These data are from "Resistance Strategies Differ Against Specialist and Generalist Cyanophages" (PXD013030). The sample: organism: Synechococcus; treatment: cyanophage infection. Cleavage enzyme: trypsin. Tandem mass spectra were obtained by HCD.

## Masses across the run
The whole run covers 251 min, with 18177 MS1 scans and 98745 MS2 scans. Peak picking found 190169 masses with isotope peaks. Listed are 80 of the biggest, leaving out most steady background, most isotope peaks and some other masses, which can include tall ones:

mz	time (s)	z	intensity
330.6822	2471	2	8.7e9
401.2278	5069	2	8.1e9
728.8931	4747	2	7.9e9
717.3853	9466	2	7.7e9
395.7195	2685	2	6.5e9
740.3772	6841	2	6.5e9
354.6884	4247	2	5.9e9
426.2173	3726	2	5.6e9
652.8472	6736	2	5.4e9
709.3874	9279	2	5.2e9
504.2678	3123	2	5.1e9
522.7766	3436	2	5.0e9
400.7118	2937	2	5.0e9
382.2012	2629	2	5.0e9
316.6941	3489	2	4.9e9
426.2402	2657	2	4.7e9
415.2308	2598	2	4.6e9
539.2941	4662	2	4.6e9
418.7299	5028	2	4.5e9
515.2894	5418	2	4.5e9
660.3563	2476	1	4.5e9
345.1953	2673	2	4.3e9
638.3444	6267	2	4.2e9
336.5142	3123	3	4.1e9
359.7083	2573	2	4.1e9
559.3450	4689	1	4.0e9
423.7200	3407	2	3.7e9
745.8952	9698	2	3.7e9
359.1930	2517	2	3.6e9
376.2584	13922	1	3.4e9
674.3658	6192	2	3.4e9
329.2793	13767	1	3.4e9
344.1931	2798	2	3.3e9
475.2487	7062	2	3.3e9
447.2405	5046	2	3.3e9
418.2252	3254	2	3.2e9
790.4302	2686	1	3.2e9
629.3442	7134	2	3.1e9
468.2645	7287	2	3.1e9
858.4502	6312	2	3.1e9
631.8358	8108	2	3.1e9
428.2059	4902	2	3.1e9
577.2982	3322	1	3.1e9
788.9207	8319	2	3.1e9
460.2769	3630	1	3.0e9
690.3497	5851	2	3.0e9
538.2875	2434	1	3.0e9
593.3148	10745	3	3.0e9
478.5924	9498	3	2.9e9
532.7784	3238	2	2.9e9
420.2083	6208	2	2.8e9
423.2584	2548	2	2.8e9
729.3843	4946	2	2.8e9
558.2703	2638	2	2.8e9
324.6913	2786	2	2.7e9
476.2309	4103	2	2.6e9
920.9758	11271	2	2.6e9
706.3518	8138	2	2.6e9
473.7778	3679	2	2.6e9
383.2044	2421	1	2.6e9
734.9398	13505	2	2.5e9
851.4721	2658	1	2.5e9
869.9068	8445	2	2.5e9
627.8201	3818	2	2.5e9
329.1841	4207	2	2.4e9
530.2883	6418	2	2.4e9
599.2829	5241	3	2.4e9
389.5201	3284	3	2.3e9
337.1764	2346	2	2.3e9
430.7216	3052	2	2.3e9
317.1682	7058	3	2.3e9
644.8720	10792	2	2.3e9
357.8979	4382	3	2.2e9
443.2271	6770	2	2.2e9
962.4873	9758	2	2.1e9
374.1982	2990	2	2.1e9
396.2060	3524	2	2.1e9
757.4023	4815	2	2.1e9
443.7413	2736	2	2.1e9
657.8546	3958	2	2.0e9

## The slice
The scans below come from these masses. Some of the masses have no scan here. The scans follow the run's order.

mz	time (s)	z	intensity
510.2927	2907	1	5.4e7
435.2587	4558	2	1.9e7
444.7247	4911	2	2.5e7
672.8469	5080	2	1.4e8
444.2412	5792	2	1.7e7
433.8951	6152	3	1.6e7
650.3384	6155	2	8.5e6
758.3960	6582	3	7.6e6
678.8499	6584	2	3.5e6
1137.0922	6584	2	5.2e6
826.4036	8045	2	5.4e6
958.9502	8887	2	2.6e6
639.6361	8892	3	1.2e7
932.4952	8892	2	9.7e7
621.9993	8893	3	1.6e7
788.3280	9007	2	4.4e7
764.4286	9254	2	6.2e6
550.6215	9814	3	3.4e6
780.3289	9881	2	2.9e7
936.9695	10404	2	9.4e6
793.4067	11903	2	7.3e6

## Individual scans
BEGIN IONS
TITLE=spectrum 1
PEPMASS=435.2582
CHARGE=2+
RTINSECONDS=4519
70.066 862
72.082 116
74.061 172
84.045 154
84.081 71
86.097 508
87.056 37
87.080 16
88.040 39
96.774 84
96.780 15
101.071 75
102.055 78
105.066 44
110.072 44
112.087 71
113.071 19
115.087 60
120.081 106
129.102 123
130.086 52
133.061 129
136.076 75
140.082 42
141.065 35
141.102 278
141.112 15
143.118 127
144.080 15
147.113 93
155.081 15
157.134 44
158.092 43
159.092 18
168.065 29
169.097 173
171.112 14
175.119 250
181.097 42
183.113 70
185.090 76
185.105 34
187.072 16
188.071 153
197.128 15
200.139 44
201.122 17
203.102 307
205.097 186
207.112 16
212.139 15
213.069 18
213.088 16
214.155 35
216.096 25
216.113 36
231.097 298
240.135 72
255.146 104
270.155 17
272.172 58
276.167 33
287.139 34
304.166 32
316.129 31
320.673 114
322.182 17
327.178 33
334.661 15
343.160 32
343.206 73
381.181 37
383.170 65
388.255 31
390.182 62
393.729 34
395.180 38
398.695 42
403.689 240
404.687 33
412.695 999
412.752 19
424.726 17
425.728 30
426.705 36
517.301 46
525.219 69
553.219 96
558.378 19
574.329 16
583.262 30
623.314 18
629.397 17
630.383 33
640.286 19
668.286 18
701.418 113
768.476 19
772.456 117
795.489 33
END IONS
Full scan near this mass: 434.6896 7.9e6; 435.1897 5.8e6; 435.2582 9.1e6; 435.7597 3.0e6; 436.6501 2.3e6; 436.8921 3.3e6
Assignment: PAAIEQLK (85%)
Annotated peaks: y1 147.113, y3 388.255, y4 517.301, y5 630.383, y6 701.418, y7 772.456, b2 169.097, b3 240.135, y1-H2O 129.102, y1-NH3 130.086, a2 141.102, a3 212.139, imm. P 70.066, imm. E-H2O 84.045, imm. K-NH3 84.081, imm. L/I 86.097, imm. Q 101.071, imm. E 102.055

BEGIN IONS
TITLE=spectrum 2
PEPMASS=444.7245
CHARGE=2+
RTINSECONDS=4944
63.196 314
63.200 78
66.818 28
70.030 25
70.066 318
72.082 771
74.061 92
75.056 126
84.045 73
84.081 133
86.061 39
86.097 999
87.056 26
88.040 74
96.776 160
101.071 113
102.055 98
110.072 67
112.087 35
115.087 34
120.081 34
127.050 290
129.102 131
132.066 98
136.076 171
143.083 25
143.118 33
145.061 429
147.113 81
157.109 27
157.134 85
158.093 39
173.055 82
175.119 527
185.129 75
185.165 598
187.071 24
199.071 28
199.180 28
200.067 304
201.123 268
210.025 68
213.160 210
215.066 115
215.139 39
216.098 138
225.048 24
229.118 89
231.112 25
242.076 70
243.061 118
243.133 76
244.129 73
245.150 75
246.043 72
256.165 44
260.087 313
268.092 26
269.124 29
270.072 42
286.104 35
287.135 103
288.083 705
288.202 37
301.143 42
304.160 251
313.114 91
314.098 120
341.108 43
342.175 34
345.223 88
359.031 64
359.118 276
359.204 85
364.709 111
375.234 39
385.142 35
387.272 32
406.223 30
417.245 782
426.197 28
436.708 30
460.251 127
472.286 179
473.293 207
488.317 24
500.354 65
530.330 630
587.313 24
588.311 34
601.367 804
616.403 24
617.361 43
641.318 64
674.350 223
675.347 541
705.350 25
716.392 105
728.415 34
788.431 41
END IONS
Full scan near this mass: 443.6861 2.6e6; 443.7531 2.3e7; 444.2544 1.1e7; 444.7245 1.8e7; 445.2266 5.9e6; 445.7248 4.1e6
Assignment: (cam)-DDALIER (60%) or D(cam)DALIER (30%)
Localization is not certain.
Annotated peaks under the best match: y1 175.119, y2 304.160, y3 417.245, y4 530.330, y5 601.367, y6 716.392, b1 173.055, b2 288.083, b3 359.118, y1-H2O 157.109, y1-NH3 158.093, y2-NH3 287.135, b2-H2O 270.072, b3-H2O 341.108, a1 145.061, a2 260.087, internal AL-CO 157.134, internal AL 185.129, internal DA 187.071, internal IE-CO 215.139, internal IE 243.133, imm. E-H2O 84.045, imm. L/I 86.097, imm. D 88.040, imm. E 102.055, imm. R-NH3 112.087

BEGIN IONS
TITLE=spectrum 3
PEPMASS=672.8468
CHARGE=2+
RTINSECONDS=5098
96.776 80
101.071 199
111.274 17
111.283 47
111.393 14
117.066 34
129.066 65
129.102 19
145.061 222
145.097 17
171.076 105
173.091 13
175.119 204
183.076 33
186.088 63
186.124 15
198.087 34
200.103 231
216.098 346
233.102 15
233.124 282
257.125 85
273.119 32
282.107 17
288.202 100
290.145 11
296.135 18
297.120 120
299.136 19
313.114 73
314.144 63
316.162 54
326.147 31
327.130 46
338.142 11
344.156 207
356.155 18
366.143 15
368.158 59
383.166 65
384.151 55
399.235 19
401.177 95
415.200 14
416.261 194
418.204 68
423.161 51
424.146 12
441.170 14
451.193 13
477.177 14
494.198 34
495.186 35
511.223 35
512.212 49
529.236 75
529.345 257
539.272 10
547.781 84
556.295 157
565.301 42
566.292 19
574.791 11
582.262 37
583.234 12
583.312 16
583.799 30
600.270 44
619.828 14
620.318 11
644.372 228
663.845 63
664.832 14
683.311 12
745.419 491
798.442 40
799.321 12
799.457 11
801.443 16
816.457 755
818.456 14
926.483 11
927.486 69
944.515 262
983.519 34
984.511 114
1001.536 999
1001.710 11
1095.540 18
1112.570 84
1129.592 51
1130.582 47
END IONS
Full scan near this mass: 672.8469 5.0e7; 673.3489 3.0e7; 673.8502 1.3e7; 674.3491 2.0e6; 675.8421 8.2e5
Assignment: SGAQGQATDIQIR (99%)
Annotated peaks: y1 175.119, y2 288.202, y3 416.261, y4 529.345, y5 644.372, y6 745.419, y7 816.457, y8 944.515, y9 1001.536, y10 1129.592, y10^2 565.301, b2 145.061, b3 216.098, b4 344.156, b5 401.177, b6 529.236, b7 600.270, y3-NH3 399.235, y7-H2O 798.442, y8-NH3 927.486, y9-H2O 983.519, y9-NH3 984.511, y10-NH3 1112.570, y10-H2O^2 556.295, b3-H2O 198.087, b4-H2O 326.147, b4-NH3 327.130, b5-H2O 383.166, b5-NH3 384.151, b6-H2O 511.223, b6-NH3 512.212, b7-H2O 582.262, b8-H2O 683.311, b9-NH3 799.321, a2 117.066, a4 316.162, parent-H2O^2 663.845, internal GA 129.066, internal AT-CO 145.097, internal AT 173.091, internal QG 186.088, internal AQ 200.103, internal GAQ 257.125, internal QGQ 314.144, imm. Q 101.071

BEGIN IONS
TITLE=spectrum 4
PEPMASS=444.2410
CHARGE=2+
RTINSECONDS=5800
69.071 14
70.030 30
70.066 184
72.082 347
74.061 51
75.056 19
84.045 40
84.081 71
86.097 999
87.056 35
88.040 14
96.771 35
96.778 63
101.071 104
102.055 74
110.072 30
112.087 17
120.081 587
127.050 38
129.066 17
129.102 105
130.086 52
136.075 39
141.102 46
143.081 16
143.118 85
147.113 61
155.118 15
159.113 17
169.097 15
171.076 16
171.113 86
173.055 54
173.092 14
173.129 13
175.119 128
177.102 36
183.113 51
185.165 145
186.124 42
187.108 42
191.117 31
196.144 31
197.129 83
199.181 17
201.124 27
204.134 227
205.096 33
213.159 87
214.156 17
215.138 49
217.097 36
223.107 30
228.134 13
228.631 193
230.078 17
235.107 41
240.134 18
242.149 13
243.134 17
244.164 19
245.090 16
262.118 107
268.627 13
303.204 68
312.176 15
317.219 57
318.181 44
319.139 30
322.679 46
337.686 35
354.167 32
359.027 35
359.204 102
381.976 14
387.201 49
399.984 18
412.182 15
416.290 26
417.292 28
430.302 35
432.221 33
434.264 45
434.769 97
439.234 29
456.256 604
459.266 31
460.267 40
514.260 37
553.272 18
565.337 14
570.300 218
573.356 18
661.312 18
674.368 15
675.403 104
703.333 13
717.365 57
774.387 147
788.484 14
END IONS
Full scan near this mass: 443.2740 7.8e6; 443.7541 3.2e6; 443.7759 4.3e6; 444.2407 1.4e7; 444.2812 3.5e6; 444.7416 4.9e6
Assignment: LGFNPPSR (99%)
Annotated peaks: y1 175.119, y3 359.204, y4 456.256, y4^2 228.631, y5 570.300, y6 717.365, y7 774.387, b2 171.113, b3 318.181, b4 432.221, y4-NH3 439.234, y5-NH3 553.272, a2 143.118, internal GF-CO 177.102, internal GF 205.096, internal FN 262.118, internal GFN 319.139, imm. P 70.066, imm. L/I 86.097, imm. N 87.056, imm. R-NH3 112.087, imm. F 120.081

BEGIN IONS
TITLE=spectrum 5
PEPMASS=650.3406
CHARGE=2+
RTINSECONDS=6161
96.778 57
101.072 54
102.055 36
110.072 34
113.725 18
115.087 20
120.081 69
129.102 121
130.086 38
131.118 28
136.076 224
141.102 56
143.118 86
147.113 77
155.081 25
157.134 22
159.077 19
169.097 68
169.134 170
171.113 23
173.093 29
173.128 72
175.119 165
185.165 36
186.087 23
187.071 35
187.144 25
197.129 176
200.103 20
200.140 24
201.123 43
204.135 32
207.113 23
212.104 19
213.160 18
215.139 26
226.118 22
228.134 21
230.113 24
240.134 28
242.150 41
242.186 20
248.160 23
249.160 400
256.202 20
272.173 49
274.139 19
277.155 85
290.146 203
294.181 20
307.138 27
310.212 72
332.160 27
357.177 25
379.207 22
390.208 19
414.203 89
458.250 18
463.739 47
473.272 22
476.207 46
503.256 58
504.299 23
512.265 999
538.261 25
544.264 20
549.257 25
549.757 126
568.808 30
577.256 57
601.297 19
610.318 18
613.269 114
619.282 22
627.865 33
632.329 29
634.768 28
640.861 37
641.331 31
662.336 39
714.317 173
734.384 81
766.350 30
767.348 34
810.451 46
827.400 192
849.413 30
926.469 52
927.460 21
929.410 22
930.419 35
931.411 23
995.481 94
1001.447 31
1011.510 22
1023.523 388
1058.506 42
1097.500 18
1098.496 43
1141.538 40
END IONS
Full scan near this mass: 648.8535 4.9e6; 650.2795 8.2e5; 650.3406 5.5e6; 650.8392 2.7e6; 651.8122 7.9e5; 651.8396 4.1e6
Assignment: YIPVLTHADDR (99%)
Annotated peaks: y1 175.119, y2 290.146, y4 476.207, y5 613.269, y5^2 307.138, y6 714.317, y7 827.400, y7^2 414.203, y8 926.469, y8^2 463.739, y9 1023.523, y9^2 512.265, y10^2 568.808, b2 277.155, b4 473.272, y9-H2O^2 503.256, a2 249.160, parent-H2O^2 641.331, internal AD-CO 159.077, internal PV-CO 169.134, internal VL-CO 185.165, internal AD 187.071, internal LT-CO 187.144, internal PV 197.129, internal VL 213.160, internal LT 215.139, internal IPV 310.212, imm. H 110.072, imm. Y 136.076

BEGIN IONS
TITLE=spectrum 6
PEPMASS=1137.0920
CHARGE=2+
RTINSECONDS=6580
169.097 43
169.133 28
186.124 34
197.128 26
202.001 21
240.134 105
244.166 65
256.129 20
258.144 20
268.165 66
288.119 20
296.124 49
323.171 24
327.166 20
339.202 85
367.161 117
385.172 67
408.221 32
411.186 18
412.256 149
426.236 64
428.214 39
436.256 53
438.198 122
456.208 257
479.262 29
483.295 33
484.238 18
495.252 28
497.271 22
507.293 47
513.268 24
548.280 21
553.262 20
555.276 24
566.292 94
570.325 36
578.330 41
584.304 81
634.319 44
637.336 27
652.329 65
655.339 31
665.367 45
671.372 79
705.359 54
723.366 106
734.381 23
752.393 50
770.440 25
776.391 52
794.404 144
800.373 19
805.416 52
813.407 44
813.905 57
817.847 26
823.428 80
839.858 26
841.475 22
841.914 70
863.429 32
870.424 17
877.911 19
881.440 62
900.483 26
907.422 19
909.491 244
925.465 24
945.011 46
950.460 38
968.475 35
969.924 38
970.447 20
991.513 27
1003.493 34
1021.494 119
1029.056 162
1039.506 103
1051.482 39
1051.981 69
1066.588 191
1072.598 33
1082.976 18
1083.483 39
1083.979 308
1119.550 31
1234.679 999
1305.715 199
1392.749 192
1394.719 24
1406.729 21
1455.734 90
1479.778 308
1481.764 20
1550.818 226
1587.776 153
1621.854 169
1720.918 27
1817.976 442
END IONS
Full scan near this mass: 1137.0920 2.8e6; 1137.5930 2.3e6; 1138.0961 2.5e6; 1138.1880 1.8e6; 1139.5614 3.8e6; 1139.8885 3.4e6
Assignment: ESPAAPVAASSAPAPQAVTSAPAPK (99%)
Annotated peaks: y2 244.166, y4 412.256, y5 483.295, y6 570.325, y7 671.372, y8 770.440, y9 841.475, y11 1066.588, y13 1234.679, y14 1305.715, y15 1392.749, y16 1479.778, y17 1550.818, y18 1621.854, y19 1720.918, y20 1817.976, y20^2 909.491, y21^2 945.011, y23^2 1029.056, b4 385.172, b5 456.208, b6 553.262, b7 652.329, b8 723.366, b9 794.404, b10 881.440, b11 968.475, b12 1039.506, y20-H2O^2 900.483, b3-H2O 296.124, b4-H2O 367.161, b5-H2O 438.198, b7-H2O 634.319, b8-H2O 705.359, b9-H2O 776.391, b10-H2O 863.429, b11-H2O 950.460, b12-H2O 1021.494, a5 428.214, internal PA 169.097, internal PV-CO 169.133, internal PV 197.128, internal PAA 240.134, internal SPA 256.129, internal APV 268.165, internal SPAA 327.166, internal AAPV 339.202, internal PVAAS 426.236, internal PAAPV 436.256, internal PQAVT 497.271, internal PAAPVA 507.293, internal PVAASS 513.268, internal PQAVTS 584.304

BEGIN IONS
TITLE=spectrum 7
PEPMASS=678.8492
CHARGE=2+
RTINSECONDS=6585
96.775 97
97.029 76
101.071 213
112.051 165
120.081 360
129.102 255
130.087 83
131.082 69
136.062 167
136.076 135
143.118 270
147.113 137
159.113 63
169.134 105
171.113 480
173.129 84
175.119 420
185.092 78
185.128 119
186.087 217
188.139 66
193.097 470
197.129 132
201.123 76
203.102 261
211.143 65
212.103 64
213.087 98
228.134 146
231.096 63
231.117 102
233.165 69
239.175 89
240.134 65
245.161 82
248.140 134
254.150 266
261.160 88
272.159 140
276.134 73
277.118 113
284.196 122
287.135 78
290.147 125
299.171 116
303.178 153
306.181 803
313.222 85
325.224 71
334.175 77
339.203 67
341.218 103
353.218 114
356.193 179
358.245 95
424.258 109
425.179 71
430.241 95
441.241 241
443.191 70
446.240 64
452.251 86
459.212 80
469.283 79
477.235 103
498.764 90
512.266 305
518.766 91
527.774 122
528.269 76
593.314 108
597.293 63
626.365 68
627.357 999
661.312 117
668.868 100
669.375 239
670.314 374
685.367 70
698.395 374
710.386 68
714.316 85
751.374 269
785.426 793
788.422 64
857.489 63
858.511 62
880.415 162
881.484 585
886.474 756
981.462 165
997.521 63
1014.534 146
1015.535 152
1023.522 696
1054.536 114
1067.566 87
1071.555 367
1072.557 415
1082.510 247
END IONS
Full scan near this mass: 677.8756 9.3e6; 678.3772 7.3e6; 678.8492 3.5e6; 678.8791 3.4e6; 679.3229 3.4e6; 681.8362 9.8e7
Assignment: none found

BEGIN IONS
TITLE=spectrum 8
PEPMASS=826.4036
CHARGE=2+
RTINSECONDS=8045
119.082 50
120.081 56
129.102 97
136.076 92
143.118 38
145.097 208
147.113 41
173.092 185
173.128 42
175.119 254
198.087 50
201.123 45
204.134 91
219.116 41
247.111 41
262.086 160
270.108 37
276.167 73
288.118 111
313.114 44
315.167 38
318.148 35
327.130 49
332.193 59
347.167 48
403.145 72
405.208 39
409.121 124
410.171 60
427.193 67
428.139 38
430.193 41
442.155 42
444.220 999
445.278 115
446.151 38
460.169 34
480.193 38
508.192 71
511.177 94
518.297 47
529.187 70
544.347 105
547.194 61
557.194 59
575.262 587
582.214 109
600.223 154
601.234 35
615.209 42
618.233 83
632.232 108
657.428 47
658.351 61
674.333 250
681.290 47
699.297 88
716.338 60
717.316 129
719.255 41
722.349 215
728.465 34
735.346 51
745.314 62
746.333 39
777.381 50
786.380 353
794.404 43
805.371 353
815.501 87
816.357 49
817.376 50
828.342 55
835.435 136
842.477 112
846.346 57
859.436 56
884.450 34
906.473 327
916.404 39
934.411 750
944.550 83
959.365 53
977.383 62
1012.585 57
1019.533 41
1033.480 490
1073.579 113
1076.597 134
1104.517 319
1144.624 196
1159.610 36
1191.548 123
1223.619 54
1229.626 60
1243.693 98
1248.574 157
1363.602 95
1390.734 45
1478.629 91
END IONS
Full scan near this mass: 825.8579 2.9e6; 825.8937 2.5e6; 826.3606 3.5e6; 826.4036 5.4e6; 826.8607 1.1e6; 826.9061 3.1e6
Assignment: TC(cam)M(ox)VAEESAIVLQGK (90%)
Annotated peaks: y1 147.113, y2 204.134, y3 332.193, y4 445.278, y5 544.347, y6 657.428, y7 728.465, y8 815.501, y9 944.550, y10 1073.579, y11 1144.624, y12 1243.693, y13 1390.734, b2 262.086, b3 409.121, b4 508.192, y1-H2O 129.102, y3-NH3 315.167, b9-H2O 977.383, a4 480.193, parent-CH4SO^2 794.404

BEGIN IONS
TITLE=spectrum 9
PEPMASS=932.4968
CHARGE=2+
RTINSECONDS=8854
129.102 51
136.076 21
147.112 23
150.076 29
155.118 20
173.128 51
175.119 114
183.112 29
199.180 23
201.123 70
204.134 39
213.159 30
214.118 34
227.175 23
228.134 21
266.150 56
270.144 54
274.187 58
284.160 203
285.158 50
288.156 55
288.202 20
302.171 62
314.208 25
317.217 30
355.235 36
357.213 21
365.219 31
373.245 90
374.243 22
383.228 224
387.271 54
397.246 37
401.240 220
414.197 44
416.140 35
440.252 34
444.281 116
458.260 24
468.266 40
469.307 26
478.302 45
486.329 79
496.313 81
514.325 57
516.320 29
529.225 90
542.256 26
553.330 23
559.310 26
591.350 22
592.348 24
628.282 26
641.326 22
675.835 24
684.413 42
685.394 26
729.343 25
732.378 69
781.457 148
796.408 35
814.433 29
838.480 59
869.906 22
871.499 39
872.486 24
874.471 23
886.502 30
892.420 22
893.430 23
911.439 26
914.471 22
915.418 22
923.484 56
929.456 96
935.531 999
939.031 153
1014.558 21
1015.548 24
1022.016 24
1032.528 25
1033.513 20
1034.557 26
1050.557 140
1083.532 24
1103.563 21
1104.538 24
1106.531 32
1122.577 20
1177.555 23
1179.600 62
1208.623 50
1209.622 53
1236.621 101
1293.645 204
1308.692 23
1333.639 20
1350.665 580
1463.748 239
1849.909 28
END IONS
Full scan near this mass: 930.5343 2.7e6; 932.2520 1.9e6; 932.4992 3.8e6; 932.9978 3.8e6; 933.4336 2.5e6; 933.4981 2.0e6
Assignment: LSTVLGGGEDPGPPAEIVR (99%)
Annotated peaks: y1 175.119, y2 274.187, y3 387.271, y7 781.457, y8 838.480, y9 935.531, y9^2 468.266, y10 1050.557, y11 1179.600, y12 1236.621, y13 1293.645, y14 1350.665, y14^2 675.835, y15 1463.748, y15^2 732.378, b2 201.123, b3 302.171, b4 401.240, b5 514.325, b8 685.394, b9 814.433, b10 929.456, b12 1083.532, y14-NH3 1333.639, b2-H2O 183.112, b3-H2O 284.160, b4-H2O 383.228, b5-H2O 496.313, b6-H2O 553.330, b10-H2O 911.439, a2 173.128, a4 373.245, a5 486.329, parent-H2O^2 923.484, internal VL 213.159, internal LGG 228.134, internal PPA 266.150, internal STV-H2O 270.144, internal LGGG 285.158, internal STV 288.156, internal TVL 314.208

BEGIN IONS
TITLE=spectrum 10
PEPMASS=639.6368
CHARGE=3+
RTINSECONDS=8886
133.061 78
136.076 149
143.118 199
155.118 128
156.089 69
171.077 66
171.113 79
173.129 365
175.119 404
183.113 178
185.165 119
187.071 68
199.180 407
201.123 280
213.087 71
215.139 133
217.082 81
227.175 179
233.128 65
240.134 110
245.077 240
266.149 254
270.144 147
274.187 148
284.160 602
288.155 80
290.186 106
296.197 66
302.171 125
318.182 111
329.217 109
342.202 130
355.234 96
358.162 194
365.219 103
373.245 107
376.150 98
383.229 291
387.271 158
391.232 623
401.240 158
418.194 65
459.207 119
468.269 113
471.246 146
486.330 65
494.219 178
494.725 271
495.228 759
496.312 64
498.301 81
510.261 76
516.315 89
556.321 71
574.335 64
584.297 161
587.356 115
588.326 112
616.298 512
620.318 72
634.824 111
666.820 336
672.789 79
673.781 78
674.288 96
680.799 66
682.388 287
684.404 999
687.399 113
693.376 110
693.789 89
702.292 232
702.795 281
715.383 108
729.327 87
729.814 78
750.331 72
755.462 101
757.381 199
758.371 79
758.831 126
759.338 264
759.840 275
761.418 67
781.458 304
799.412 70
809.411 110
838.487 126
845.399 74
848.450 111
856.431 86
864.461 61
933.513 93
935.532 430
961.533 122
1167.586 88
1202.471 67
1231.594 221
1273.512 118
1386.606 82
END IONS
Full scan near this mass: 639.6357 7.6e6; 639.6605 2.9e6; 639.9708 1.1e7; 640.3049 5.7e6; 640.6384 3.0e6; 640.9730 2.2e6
Relative to scan 9, this peptide measures about 52.91 Da heavier. Shared peaks include scan 9's b3, b4, y1, y2, y3, y7, y9 and y9^2. Shifted by that mass, divided by the ion's charge: scan 9's y14^2 to 702.292, y15^2 to 758.831.
Assignment: LSTVLGGGEDPGPPAEIVR plus an iron(III) ion in place of three protons (+52.911 Da), site not determined (90%)
Annotated peaks: y1 175.119, y2 274.187, y3 387.271, y4 516.315, y5 587.356, y6 684.404, y7 781.458, y7^2 391.232, y9 935.532, y9^2 468.269, y13^2 673.781, y14^2 702.292, y15^2 758.831, b2 201.123, b3 302.171, b4 401.240, y4-H2O 498.301, b2-H2O 183.113, b3-H2O 284.160, b4-H2O 383.229, b5-H2O 496.312, a2 173.129, a4 373.245, internal PPA 266.149, internal STV-H2O 270.144, internal STV 288.155, internal EIV 342.202, y13^2 M+1 674.288, y14^2 M+1 702.795

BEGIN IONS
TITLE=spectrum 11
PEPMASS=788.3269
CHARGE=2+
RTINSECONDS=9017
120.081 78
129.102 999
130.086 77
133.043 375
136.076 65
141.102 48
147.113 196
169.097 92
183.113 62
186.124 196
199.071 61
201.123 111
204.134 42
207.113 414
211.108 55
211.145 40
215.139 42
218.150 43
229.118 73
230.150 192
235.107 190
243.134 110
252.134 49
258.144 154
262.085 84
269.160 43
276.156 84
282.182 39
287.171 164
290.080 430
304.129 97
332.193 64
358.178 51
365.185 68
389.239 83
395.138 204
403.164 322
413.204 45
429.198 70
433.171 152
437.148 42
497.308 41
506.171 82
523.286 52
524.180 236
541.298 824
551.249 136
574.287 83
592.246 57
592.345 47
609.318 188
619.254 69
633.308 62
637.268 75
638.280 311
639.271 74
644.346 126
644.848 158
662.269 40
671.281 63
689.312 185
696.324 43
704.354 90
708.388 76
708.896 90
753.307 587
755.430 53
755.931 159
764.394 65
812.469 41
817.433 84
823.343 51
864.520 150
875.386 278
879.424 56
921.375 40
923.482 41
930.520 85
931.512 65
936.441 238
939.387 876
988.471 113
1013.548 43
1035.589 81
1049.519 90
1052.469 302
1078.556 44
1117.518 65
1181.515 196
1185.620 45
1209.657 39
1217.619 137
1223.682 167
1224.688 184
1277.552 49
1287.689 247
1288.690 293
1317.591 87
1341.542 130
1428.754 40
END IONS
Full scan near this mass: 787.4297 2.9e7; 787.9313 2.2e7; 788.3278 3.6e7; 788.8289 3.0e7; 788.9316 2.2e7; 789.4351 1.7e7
Assignment: SFC(cam)ELWDSGEM(ox)AK (99%)
Annotated peaks: y1 147.113, y2 218.150, y3 365.185, y5 551.249, y6 638.280, y7 753.307, y8 939.387, y9 1052.469, y10 1181.515, y11 1341.542, y11^2 671.281, b2 235.107, b3 395.138, b4 524.180, b5 637.268, b6 823.343, y1-H2O 129.102, y1-NH3 130.086, y2-NH3 201.123, y7-CH4SO 689.312, y8-CH4SO 875.386, y8-H2O 921.375, y9-CH4SO 988.471, y10-CH4SO 1117.518, y11-CH4SO 1277.552, y11-H2O^2 662.269, b4-H2O 506.171, b5-H2O 619.254, a2 207.113, internal C(cam)EL 403.164, internal FC(cam)E 437.148, imm. F 120.081, imm. C(cam) 133.043

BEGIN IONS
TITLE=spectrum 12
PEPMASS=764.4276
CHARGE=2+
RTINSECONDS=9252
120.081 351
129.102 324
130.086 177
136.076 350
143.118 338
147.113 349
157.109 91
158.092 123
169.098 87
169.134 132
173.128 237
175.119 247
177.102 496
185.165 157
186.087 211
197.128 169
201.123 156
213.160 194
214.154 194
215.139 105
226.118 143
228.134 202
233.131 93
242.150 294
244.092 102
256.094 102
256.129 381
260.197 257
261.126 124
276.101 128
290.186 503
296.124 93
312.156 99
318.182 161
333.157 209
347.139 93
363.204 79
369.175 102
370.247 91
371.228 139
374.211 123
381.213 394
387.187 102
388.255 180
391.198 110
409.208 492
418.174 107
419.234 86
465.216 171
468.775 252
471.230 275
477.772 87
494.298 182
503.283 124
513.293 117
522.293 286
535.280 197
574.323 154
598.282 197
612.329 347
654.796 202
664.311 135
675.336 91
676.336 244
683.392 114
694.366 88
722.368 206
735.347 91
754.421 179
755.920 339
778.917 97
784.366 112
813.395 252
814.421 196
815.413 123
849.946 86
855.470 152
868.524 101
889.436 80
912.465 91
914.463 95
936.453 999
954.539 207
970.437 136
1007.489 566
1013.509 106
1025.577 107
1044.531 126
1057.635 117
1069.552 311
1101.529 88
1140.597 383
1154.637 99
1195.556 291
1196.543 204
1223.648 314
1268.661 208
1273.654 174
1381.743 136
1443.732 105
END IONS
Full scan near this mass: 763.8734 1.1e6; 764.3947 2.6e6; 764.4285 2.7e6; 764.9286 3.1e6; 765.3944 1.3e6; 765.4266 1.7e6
Assignment: RQADVLATVADQLK (99%)
Annotated peaks: y1 147.113, y2 260.197, y3 388.255, y4 503.283, y5 574.323, y10 1057.635, b4 471.230, b6 683.392, b7 754.421, b8 855.470, b9 954.539, b9^2 477.772, b10 1025.577, b10^2 513.293, b11 1140.597, b12 1268.661, b13 1381.743, y1-H2O 129.102, y1-NH3 130.086, y3-H2O 370.247, y3-NH3 371.228, y11-H2O 1154.637, b8-H2O^2 419.234, parent-NH3^2 755.920, internal TVAD 387.187

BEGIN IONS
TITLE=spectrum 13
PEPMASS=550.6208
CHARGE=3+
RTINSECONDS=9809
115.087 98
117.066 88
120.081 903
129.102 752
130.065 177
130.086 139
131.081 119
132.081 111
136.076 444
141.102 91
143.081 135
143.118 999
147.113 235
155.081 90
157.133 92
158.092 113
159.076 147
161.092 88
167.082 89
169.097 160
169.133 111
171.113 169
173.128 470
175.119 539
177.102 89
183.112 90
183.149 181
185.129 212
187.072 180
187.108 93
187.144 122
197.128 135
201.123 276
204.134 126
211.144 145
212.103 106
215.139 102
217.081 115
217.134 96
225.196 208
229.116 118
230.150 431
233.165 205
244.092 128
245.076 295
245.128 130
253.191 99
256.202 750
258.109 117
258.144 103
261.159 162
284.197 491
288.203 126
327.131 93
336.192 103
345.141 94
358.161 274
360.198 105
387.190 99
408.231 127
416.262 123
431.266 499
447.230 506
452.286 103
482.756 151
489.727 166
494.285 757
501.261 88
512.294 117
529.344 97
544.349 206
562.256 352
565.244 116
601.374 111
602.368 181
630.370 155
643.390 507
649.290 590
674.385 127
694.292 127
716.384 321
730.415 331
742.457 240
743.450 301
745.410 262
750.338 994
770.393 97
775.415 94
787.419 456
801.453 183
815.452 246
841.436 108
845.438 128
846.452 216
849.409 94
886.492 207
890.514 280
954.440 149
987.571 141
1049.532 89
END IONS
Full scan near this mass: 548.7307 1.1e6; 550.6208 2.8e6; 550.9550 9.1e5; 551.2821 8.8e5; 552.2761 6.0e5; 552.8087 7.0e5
Assignment: (cam)-IIFLGEAVTSDSANR (90%)
Annotated peaks: y1 175.119, y3 360.198, y4 447.230, y5 562.256, y6 649.290, y7 750.338, y8 849.409, b1 171.113, b2 284.197, b3 431.266, b4 544.349, b5 601.374, b6 730.415, b7 801.453, y1-NH3 158.092, a1 143.118, a2 256.202, internal GEA 258.109, imm. F 120.081

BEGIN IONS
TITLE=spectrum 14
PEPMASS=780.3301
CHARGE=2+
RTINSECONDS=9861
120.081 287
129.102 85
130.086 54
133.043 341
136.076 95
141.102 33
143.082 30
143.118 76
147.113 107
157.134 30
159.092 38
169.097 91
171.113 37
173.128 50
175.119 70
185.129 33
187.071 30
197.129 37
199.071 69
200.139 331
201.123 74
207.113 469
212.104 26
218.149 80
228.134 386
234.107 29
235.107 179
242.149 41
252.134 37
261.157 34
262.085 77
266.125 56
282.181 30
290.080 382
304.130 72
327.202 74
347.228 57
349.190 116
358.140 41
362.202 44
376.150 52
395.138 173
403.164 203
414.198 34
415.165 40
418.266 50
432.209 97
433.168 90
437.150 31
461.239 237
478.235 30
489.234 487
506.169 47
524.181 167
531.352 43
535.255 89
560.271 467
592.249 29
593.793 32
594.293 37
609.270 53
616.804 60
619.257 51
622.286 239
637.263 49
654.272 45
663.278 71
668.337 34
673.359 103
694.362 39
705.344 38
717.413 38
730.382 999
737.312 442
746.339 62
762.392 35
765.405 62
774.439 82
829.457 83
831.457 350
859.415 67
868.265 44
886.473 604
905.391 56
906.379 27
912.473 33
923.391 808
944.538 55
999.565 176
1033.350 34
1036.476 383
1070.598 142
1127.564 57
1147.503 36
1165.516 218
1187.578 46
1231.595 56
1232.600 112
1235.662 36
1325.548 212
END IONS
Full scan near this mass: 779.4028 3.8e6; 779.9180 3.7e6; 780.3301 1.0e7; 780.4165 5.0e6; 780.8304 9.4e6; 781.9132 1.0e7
Against scan 11, this peptide measures about 15.99 Da lighter. The peaks in common include that scan's b2, b3, b4, b5, y1 and y2. Moved by the same mass: that scan's y3 to 349.190, y5 to 535.255, y6 to 622.286, y7 to 737.312, y8 to 923.391.
Assignment: SFC(cam)ELWDSGEMAK (99%)
Annotated peaks: y1 147.113, y2 218.149, y3 349.190, y4 478.235, y5 535.255, y6 622.286, y7 737.312, y8 923.391, y9 1036.476, y10 1165.516, y11 1325.548, y11^2 663.278, b2 235.107, b3 395.138, b4 524.181, b5 637.263, y1-H2O 129.102, y1-NH3 130.086, y2-H2O 200.139, y2-NH3 201.123, y10-H2O 1147.503, y11-H2O^2 654.272, b4-H2O 506.169, b5-H2O 619.257, a2 207.113, a5 609.270, internal C(cam)EL 403.164, internal FC(cam)E 437.150, imm. F 120.081, imm. C(cam) 133.043, imm. W 159.092

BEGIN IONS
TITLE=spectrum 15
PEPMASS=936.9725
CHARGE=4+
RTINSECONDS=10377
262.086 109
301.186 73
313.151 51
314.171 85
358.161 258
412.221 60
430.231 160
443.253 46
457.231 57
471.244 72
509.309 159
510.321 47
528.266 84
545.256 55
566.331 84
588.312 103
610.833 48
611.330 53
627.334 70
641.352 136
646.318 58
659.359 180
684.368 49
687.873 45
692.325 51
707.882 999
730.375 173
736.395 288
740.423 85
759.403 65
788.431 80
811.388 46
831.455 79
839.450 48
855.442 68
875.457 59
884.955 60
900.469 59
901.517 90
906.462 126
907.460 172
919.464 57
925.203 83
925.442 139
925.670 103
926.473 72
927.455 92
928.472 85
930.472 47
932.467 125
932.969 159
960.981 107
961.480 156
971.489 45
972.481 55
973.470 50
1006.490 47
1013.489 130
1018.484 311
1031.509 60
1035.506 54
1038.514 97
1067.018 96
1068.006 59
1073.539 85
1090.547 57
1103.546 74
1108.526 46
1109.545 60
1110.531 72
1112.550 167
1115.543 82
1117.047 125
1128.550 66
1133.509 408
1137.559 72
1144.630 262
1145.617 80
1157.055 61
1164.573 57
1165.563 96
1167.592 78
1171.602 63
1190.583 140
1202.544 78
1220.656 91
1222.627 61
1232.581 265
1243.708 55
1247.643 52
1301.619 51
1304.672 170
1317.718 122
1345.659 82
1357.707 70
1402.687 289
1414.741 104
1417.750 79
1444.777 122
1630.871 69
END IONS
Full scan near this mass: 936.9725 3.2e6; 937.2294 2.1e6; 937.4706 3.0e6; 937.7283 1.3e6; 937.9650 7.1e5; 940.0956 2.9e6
Assignment: DSERPEIVLQHM(ox)LIADPD(cam)PTPPPEGVSLEPPAPK (20%) or DSERPEIVLQHM(ox)LIAD(cam)PDPTPPPEGVSLEPPAPK (10%) or DSERPEIVLQH(cam)M(ox)LIADPDPTPPPEGVSLEPPAPK (5%)
Localization is not certain.
Annotated peaks under the best match: y5 509.309, y12 1220.656, y12^2 610.833, y13 1317.718, y13^2 659.359, y14 1414.741, y14^2 707.882, b8 926.473, b10 1167.592, b11 1304.672, b14^2 839.450, b16^2 932.467, b18^2 1067.018, b19^2 1115.543, y18-NH3^2 932.969, b17-NH3^2 972.481, b20-H2O^2 1157.055, y12^2 M+1 611.330

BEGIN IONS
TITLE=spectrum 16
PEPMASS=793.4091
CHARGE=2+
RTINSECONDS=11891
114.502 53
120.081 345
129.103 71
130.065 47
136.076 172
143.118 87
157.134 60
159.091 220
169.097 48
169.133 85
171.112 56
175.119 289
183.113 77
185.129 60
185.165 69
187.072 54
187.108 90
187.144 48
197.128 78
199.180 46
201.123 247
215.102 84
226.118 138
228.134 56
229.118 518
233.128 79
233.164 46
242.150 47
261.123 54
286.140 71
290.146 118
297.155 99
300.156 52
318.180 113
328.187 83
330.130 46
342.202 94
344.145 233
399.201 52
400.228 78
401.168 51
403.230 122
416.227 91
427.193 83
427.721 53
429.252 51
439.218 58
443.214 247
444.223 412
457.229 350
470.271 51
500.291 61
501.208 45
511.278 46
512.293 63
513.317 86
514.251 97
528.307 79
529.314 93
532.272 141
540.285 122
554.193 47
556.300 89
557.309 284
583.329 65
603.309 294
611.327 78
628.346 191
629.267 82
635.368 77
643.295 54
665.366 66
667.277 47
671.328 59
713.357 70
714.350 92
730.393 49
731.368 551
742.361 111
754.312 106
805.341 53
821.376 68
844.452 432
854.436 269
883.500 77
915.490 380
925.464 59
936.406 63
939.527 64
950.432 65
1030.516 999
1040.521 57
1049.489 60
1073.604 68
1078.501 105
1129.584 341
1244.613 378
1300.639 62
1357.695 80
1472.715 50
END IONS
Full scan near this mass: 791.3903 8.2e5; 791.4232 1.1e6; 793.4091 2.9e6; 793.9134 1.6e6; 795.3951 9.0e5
Assignment: LDLDVDAIQAELDR (99%)
Annotated peaks: y1 175.119, y2 290.146, y3 403.230, y4 532.272, y5 603.309, y6 731.368, y7 844.452, y8 915.490, y9 1030.516, y10 1129.584, y11 1244.613, y12 1357.695, y13 1472.715, b2 229.118, b3 342.202, b4 457.229, b5 556.300, b6 671.328, b7 742.361, y6-H2O 713.357, b4-H2O 439.218, a2 201.123, internal AI-CO 157.134, internal AI 185.129, internal DA 187.072, internal DV-CO 187.108, internal DV 215.102, internal IQ 242.150, internal VDA 286.140, internal DAI 300.156, internal LDV 328.187, internal DVD 330.130, internal DLD 344.145, internal DVDA 401.168, internal DLDV 443.214

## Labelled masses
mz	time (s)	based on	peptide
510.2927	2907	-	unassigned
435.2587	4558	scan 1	PAAIEQLK
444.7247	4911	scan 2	(cam)-DDALIER (site uncertain)
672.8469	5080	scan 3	SGAQGQATDIQIR
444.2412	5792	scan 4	LGFNPPSR
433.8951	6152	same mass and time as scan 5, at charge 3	YIPVLTHADDR
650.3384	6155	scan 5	YIPVLTHADDR
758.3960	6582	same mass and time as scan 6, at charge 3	ESPAAPVAASSAPAPQAVTSAPAPK
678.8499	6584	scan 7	unassigned
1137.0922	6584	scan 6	ESPAAPVAASSAPAPQAVTSAPAPK
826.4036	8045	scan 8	TC(cam)M(ox)VAEESAIVLQGK
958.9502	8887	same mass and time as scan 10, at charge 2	LSTVLGGGEDPGPPAEIVR with an iron(III) ion in place of three protons (+52.911 Da) (unlocalised)
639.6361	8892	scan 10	LSTVLGGGEDPGPPAEIVR, carrying an iron(III) ion in place of three protons (+52.911 Da) at an undetermined site
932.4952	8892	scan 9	LSTVLGGGEDPGPPAEIVR
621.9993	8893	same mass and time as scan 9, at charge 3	LSTVLGGGEDPGPPAEIVR
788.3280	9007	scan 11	SFC(cam)ELWDSGEM(ox)AK
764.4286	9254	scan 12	RQADVLATVADQLK
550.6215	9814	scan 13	(cam)-IIFLGEAVTSDSANR
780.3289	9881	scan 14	SFC(cam)ELWDSGEMAK
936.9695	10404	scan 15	DSERPEIVLQHM(ox)LIADPD(cam)PTPPPEGVSLEPPAPK (only a guess)
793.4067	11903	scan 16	LDLDVDAIQAELDR